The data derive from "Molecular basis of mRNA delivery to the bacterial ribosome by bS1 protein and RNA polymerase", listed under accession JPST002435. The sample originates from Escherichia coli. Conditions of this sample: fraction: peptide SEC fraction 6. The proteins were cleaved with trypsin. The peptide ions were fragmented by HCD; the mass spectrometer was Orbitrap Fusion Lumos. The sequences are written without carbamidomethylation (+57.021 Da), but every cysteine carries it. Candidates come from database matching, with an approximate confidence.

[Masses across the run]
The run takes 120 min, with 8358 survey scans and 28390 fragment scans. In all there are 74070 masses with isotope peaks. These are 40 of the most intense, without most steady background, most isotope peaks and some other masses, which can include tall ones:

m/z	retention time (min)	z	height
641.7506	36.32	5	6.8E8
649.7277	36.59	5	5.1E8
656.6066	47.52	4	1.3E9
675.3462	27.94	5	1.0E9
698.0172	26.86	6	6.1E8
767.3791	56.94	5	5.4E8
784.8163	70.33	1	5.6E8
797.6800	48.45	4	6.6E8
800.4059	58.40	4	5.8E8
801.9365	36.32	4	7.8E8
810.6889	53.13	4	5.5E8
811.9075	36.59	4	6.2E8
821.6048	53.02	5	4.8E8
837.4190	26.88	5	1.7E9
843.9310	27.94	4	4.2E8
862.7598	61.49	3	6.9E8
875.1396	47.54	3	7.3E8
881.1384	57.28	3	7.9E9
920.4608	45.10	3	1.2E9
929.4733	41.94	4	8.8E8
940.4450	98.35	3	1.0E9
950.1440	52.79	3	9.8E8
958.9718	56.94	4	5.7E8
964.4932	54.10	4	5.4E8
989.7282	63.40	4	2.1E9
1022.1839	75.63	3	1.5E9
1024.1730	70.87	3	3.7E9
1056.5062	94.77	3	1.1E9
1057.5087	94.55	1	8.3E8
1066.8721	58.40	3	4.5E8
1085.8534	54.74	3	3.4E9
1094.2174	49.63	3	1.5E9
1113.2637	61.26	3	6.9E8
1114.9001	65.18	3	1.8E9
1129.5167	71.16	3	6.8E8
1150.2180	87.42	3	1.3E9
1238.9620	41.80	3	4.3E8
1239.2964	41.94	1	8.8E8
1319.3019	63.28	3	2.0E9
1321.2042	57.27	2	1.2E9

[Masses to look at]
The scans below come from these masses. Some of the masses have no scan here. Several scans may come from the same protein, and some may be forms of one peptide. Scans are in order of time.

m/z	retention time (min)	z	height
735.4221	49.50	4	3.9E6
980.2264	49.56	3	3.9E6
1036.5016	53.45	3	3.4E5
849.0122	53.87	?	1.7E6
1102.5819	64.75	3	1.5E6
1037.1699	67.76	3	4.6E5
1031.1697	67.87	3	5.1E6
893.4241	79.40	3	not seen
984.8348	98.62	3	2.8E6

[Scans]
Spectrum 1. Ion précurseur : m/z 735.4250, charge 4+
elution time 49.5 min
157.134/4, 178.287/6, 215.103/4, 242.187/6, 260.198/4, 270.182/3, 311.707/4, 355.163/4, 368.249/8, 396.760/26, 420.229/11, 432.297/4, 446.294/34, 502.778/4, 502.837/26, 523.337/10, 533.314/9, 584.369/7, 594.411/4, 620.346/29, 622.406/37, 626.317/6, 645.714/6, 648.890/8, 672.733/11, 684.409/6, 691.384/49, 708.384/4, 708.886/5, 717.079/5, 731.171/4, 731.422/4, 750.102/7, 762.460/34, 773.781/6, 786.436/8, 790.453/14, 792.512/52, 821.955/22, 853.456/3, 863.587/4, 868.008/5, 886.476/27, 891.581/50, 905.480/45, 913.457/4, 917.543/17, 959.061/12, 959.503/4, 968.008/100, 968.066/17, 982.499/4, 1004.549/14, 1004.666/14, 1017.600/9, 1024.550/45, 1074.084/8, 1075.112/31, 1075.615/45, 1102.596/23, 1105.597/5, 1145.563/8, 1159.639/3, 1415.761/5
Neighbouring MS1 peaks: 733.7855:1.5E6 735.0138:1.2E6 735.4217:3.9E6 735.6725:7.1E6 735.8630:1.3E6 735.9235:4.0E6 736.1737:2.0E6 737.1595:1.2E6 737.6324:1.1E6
Labelled peaks:
y(2)+ +LK	260.198
y(3)+ +C	420.229
y(4)+ +L	533.314
y(5)+ +S	620.346
y(6)+ +A	691.384
y(7)+ +V	790.453
y(8)+ +D	905.480
y(9)+ +V	1004.549
y(9)++	502.778
y(10)+ +T	1105.597
y(13)+ +PNV	1415.761
y(13)++	708.384
y(14)++ +R	786.436
y(15)++ +A	821.955
y(16)++ +E	886.476
y(17)++ +Y	968.008
y(18)++ +I	1024.550
y(19)++ +V	1074.084
y(20)++ +G	1102.596
b(5)+	523.337
b(6)+ +V	622.406
b(6)++	311.707
b(7)++ +I	368.249
b(8)+ +G	792.512
b(8)++	396.760
b(9)+ +V	891.581
b(9)++	446.294
b(10)+ +I	1004.666
b(10)++	502.837
b(11)++ +Y	584.369
b(12)++ +E	648.890
b(13)++ +A	684.409
b(14)++ +R	762.460
b(16)++ +PN	868.008
b(17)++ +V	917.543
b(18)++ +T	968.066
b(18)+++	645.714
b(19)++ +V	1017.600
b(20)++ +D	1075.112
b(20)+++	717.079
b(21)+++ +V	750.102
b(22)+++ +A	773.781
y(2)-H2O+	242.187
y(17)-NH3++	959.503
b(18)-H2O++	959.061
a(6)+	594.411
a(9)+	863.587
precursor-NH3++++	731.171
internal VD	215.103
internal LGV	270.182
internal PNVTVD	626.317
y(13)++ iso1	708.886
precursor-NH3++++ iso1	731.422
b(20)++ iso1	1075.615
Putative IDs:
  RVPLGVIGVIYEARPNVTVDVASLCLK - 99%

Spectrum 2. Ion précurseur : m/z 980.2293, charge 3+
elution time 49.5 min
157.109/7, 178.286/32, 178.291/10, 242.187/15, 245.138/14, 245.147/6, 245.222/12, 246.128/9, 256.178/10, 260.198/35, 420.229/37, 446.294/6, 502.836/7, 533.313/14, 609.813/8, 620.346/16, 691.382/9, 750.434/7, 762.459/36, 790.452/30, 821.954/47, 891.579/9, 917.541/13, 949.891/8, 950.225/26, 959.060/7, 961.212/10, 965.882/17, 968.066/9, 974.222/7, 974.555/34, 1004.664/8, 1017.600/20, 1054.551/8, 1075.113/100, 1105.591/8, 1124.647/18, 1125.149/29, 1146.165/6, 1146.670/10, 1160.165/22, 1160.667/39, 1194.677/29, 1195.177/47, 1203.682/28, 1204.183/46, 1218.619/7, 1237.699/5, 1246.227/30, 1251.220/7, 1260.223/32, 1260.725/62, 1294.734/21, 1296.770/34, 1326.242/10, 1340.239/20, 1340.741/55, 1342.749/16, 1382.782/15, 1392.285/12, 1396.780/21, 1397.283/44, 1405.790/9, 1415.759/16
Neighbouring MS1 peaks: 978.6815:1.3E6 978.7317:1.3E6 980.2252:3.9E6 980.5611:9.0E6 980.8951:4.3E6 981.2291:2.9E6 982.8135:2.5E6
Same neutral mass as scan 1, at another charge and at about the same time. Shared peaks include scan 1's y(3)+, y(4)+, y(5)+, y(6)+, y(7)+, y(10)+, y(13)+ and y(15)++.
Labelled peaks:
y(2)+ +LK	260.198
y(3)+ +C	420.229
y(4)+ +L	533.313
y(5)+ +S	620.346
y(6)+ +A	691.382
y(7)+ +V	790.452
y(10)+ +TVD	1105.591
y(13)+ +PNV	1415.759
y(15)++ +AR	821.954
b(2)+ +RV	256.178
b(9)+	891.579
b(9)++	446.294
b(10)+ +I	1004.664
b(10)++	502.836
b(12)+ +YE	1296.770
b(14)++ +AR	762.459
b(17)++ +PNV	917.541
b(18)++ +T	968.066
b(19)++ +V	1017.600
b(20)++ +D	1075.113
b(21)++ +V	1124.647
b(22)++ +A	1160.165
b(23)++ +S	1203.682
b(24)++ +L	1260.223
b(25)++ +C	1340.239
b(26)++ +L	1396.780
y(2)-H2O+	242.187
y(26)-H2O++	1382.782
b(18)-H2O++	959.060
b(23)-H2O++	1194.677
b(23)-NH3++	1195.177
b(24)-H2O++	1251.220
precursor-H2O+++	974.222
precursor-NH3+++	974.555
b(21)++ iso1	1125.149
b(22)++ iso1	1160.667
b(23)++ iso1	1204.183
b(24)++ iso1	1260.725
b(25)++ iso1	1340.741
b(26)++ iso1	1397.283
Putative IDs:
  RVPLGVIGVIYEARPNVTVDVASLCLK - 99%

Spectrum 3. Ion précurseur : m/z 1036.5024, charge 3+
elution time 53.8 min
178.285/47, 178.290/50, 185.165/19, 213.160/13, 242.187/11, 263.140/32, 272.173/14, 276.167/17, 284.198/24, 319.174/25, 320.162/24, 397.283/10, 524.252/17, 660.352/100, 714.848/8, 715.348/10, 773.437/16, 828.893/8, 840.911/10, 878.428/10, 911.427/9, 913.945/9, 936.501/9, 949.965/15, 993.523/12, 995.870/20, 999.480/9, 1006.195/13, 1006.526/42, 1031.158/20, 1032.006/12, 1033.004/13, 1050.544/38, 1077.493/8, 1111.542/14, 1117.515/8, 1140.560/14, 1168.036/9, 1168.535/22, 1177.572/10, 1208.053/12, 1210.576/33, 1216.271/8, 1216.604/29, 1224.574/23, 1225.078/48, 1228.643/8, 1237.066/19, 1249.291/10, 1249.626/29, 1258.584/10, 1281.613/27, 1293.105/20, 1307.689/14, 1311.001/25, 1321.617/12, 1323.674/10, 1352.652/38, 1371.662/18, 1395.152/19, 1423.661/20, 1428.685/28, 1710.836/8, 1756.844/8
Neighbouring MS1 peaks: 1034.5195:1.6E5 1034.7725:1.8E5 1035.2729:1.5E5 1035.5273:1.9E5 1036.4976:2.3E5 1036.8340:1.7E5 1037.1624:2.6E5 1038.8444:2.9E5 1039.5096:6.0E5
Labelled peaks:
y(3)+ +SGR	319.174
y(6)+ +PMI	660.352
y(7)+ +I	773.437
y(8)+ +Y	936.501
y(9)+ +G	993.523
y(10)+ +G	1050.544
y(11)+ +C	1210.576
y(12)+ +A	1281.613
y(13)+ +A	1352.652
b(10)+	911.427
b(12)+ +SL	1111.542
b(13)+ +M(+15.99)	1258.584
b(14)+ +L	1371.662
b(15)+ +G	1428.685
b(15)++	714.848
b(17)++ +PM	828.893
b(18)++ +V	878.428
b(19)++ +A	913.945
b(24)++	1168.036
b(25)++ +I	1224.574
y(22)-H2O++	1140.560
b(23)-H2O++	1077.493
b(15)++ iso1	715.348
b(24)++ iso1	1168.535
b(25)++ iso1	1225.078
Putative IDs:
  HSTGGVGDVTSLM(+15.99)LGPMVAACGGYIPMISGR - 99%

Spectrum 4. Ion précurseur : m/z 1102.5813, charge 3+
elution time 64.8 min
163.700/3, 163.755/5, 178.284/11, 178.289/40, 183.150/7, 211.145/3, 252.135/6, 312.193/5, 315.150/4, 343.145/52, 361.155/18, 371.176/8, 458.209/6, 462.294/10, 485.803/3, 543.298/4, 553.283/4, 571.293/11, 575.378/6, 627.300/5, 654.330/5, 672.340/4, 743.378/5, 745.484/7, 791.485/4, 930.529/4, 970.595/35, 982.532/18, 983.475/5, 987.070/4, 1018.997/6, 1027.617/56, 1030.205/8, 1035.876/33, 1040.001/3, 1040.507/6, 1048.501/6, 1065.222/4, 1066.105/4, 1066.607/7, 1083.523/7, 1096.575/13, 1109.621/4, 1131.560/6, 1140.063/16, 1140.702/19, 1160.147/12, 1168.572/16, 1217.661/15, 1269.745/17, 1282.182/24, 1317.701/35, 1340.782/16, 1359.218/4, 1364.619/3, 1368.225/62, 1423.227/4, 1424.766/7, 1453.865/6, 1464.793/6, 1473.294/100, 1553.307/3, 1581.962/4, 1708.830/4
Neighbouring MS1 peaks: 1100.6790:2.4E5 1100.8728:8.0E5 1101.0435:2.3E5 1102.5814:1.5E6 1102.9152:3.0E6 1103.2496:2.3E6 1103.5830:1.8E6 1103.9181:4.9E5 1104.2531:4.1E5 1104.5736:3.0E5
Labelled peaks:
y(4)+	462.294
y(5)+ +I	575.378
y(7)+ +GL	745.484
y(9)+ +PQ	970.595
y(9)++	485.803
y(10)+ +G	1027.617
y(11)+ +L	1140.702
y(12)+ +E	1269.745
y(13)+ +A	1340.782
y(14)+ +L	1453.865
y(15)+ +K	1581.962
y(15)++	791.485
y(17)++ +YD	930.529
y(18)++ +L	987.070
y(20)++ +GT	1066.105
y(21)++ +S	1109.621
y(22)++ +T	1160.147
y(23)++ +D	1217.661
y(24)++ +E	1282.182
y(25)++ +A	1317.701
y(26)++ +T	1368.225
y(27)++ +I	1424.766
y(28)++ +P	1473.294
y(28)+++	982.532
y(29)++ +C	1553.307
y(29)+++	1035.876
b(3)+ +LSC	361.155
b(4)+ +P	458.209
b(5)+ +I	571.293
b(6)+ +T	672.340
b(7)+ +A	743.378
b(18)++	983.475
b(19)++ +A	1018.997
b(20)++ +E	1083.523
b(21)++ +L	1140.063
b(22)++ +G	1168.572
y(26)-H2O++	1359.218
y(28)-NH3++	1464.793
b(3)-H2O+	343.145
b(5)-H2O+	553.283
b(6)-H2O+	654.330
a(5)+	543.298
precursor-H2O+++	1096.575
internal PI-CO	183.150
internal PI	211.145
internal PIT	312.193
internal CPI	371.176
internal PITAED	627.300
y(20)++ iso1	1066.607
Putative IDs:
  LSCPITAEDTSGTLYDKLAELGPQGLITTLK - 99%

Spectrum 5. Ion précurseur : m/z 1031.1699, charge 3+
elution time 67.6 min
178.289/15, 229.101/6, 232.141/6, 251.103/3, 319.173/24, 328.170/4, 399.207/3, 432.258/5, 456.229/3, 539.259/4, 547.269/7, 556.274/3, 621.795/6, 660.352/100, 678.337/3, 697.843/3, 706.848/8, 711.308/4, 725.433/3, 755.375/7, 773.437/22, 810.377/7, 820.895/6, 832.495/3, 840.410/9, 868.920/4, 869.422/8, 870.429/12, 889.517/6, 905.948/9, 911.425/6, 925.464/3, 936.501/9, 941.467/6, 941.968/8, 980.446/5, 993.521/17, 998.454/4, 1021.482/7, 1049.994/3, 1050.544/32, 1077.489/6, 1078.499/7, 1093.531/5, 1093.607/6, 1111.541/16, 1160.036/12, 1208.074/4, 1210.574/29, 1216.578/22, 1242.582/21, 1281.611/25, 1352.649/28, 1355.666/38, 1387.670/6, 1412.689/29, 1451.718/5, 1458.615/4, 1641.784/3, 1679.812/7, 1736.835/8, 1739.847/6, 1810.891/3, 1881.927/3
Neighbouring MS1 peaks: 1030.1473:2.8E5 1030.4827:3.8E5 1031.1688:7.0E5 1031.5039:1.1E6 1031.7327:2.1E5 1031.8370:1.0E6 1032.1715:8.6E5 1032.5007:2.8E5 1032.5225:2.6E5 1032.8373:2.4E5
Against scan 3, this peptide measures about 16.00 Da lighter. Recurring here: that scan's y(6)+, y(7)+, y(8)+, y(9)+, y(10)+, y(11)+, y(12)+ and y(13)+. Moved by the same mass, divided by the ion's charge: that scan's b(13)+ to 1242.582, b(14)+ to 1355.666, b(15)+ to 1412.689, b(15)++ to 706.848, b(17)++ to 820.895.
Labelled peaks:
y(2)+ +GR	232.141
y(3)+ +S	319.173
y(4)+ +I	432.258
y(6)+ +PM	660.352
y(7)+ +I	773.437
y(8)+ +Y	936.501
y(9)+ +G	993.521
y(10)+ +G	1050.544
y(11)+ +C	1210.574
y(12)+ +A	1281.611
y(13)+ +A	1352.649
y(14)+ +V	1451.718
y(16)+ +PM	1679.812
y(16)++	840.410
y(17)+ +G	1736.835
y(17)++	868.920
y(18)++ +L	925.464
b(6)+	539.259
b(8)+ +GD	711.308
b(9)+ +V	810.377
b(10)+ +T	911.425
b(11)+ +S	998.454
b(12)+ +L	1111.541
b(12)++	556.274
b(13)+ +M	1242.582
b(13)++	621.795
b(14)+ +L	1355.666
b(14)++	678.337
b(15)+ +G	1412.689
b(15)++	706.848
b(16)++ +P	755.375
b(17)++ +M	820.895
b(18)+ +V	1739.847
b(18)++	870.429
b(19)+ +A	1810.891
b(19)++	905.948
b(20)+ +A	1881.927
b(20)++	941.467
b(21)++ +C	1021.482
b(22)++ +G	1049.994
b(23)++ +G	1078.499
b(24)++ +Y	1160.036
b(25)++ +I	1216.578
b(11)-H2O+	980.446
b(12)-H2O+	1093.531
b(12)-H2O++	547.269
b(15)-H2O++	697.843
internal PM	229.101
internal PMV	328.170
internal MLGP	399.207
y(17)++ iso1	869.422
b(20)++ iso1	941.968
Putative IDs:
  HSTGGVGDVTSLMLGPMVAACGGYIPMISGR - 99%

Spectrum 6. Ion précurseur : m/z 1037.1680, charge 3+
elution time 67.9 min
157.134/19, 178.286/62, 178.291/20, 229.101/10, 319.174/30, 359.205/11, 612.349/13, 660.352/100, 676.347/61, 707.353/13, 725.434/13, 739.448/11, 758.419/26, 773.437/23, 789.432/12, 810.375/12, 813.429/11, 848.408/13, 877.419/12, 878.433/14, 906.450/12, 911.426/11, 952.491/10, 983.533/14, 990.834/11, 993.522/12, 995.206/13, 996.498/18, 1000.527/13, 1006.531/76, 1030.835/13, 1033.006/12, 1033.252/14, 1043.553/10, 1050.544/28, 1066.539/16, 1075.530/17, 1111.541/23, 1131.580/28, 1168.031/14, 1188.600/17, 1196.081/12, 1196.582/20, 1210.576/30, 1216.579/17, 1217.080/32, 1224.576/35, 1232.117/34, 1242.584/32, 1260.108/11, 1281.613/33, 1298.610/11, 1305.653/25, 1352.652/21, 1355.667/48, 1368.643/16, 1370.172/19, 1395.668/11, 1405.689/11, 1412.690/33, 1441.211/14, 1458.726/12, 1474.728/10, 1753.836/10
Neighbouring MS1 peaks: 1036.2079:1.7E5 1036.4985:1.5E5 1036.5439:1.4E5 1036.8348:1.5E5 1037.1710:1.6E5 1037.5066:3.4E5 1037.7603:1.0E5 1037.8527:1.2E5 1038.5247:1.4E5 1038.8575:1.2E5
Labelled peaks:
y(3)+ +SGR	319.174
y(6)+ +PMI	660.352
y(7)+ +I	773.437
y(9)+ +GY	993.522
y(10)+ +G	1050.544
y(11)+ +C	1210.576
y(12)+ +A	1281.613
y(13)+ +A	1352.652
y(16)++ +PM(+15.99)V	848.408
b(9)+	810.375
b(10)+ +T	911.426
b(12)+ +SL	1111.541
b(13)+ +M	1242.584
b(14)+ +L	1355.667
b(15)+ +G	1412.690
b(18)++ +PM(+15.99)V	878.433
b(24)++	1168.031
b(25)++ +I	1224.576
precursor-NH3+++	1030.835
Putative IDs:
  HSTGGVGDVTSLMLGPM(+15.99)VAACGGYIPMISGR selected as M+2 - 90%

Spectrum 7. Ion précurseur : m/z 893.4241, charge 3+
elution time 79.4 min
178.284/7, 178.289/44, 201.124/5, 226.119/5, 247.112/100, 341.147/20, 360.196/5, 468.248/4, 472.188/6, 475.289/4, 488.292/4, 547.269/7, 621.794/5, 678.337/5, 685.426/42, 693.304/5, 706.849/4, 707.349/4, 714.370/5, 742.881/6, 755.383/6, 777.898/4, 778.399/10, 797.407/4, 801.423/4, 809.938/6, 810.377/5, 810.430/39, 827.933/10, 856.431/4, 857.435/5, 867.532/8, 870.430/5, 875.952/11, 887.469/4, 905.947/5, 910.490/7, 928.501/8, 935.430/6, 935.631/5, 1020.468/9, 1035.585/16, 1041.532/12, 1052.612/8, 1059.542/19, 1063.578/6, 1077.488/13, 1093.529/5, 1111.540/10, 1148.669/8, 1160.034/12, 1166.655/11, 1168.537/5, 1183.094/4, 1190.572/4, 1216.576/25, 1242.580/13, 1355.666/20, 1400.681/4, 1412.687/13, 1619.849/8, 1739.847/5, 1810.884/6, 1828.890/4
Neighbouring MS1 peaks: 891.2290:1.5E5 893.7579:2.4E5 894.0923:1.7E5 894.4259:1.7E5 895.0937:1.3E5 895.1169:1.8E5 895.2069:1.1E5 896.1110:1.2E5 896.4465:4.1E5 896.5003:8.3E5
Relative to scan 5, the neutral mass is about 413.24 Da lighter. Shared peaks include scan 5's b(15)+, b(15)++, b(18)+, b(18)++, b(19)+, b(19)++, b(24)++ and b(25)++. Moved by the same mass: that scan's y(6)+ to 247.112 (y(2)+ here), y(7)+ to 360.196 (y(3)+ here).
Labelled peaks:
y(2)+ +PM	247.112
y(3)+ +I	360.196
b(9)+	810.377
b(12)+ +TSL	1111.540
b(13)+ +M	1242.580
b(13)++	621.794
b(14)+ +L	1355.666
b(14)++	678.337
b(15)+ +G	1412.687
b(15)++	706.849
b(18)+ +PMV	1739.847
b(18)++	870.430
b(19)+ +A	1810.884
b(19)++	905.947
b(24)++	1160.034
b(25)++ +I	1216.576
b(12)-H2O+	1093.529
b(12)-H2O++	547.269
b(15)++ iso1	707.349
Putative IDs:
  HSTGGVGDVTSLMLGPMVAACGGYIPM - 90%

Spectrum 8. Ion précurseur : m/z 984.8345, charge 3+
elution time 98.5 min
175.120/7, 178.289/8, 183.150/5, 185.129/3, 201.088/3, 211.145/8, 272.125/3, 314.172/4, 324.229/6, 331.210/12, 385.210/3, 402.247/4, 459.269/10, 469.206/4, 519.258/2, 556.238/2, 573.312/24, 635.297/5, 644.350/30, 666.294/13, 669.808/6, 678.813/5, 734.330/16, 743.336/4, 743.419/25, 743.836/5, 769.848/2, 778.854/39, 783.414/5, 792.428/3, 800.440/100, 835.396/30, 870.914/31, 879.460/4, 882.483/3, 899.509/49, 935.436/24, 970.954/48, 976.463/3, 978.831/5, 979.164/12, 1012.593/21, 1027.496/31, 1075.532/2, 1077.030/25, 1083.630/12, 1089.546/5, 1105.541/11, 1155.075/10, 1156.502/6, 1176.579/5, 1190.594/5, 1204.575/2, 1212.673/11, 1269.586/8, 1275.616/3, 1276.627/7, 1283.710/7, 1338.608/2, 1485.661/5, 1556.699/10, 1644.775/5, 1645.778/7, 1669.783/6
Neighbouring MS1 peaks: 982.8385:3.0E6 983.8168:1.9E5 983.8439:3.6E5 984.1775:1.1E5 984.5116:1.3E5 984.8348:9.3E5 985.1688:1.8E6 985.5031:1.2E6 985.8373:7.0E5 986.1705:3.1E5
Labelled peaks:
y(1)+ +R	175.120
y(3)+ +GV	331.210
y(4)+ +A	402.247
y(5)+ +G	459.269
y(6)+ +N	573.312
y(7)+ +A	644.350
y(8)+ +V	743.419
y(9)+ +G	800.440
y(10)+ +V	899.509
y(11)+ +I	1012.593
y(12)+ +A	1083.630
y(13)+ +E	1212.673
y(14)+ +A	1283.710
b(6)+	519.258
b(7)+ +M(+15.99)	666.294
b(11)+	1156.502
b(12)+ +L	1269.586
b(14)+ +SE	1485.661
b(15)+ +A	1556.699
b(16)+ +L	1669.783
y(9)-NH3+	783.414
y(10)-NH3+	882.483
b(13)-H2O+	1338.608
precursor-H2O+++	978.831
precursor-NH3+++	979.164
internal AL	185.129
internal EA	201.088
internal AEA	272.125
internal EAL	314.172
internal EALA	385.210
Putative IDs:
  VGSGAFM(+15.99)PTYELSEALAEAIVGVANGAGVR - 99%

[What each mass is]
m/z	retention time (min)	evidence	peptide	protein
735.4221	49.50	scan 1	RVPLGVIGVIYEARPNVTVDVASLCLK	proA
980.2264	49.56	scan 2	RVPLGVIGVIYEARPNVTVDVASLCLK	proA
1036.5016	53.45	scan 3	HSTGGVGDVTSLM(+15.99)LGPMVAACGGYIPMISGR	deoA
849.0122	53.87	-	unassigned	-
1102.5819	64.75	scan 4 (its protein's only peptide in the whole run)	LSCPITAEDTSGTLYDKLAELGPQGLITTLK	fmt (rests on one peptide)
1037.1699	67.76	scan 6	HSTGGVGDVTSLMLGPM(+15.99)VAACGGYIPMISGR selected as M+2	deoA
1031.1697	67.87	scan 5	HSTGGVGDVTSLMLGPMVAACGGYIPMISGR	deoA
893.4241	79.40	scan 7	HSTGGVGDVTSLMLGPMVAACGGYIPM	deoA
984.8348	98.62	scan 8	VGSGAFM(+15.99)PTYELSEALAEAIVGVANGAGVR	deoA

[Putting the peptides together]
- Scans 3, 5, 6, 7 and 8: 3 peptides of Thymidine phosphorylase (deoA, Q8XB35). These scans cover residues 85-115 and 205-234 of its 440 residues.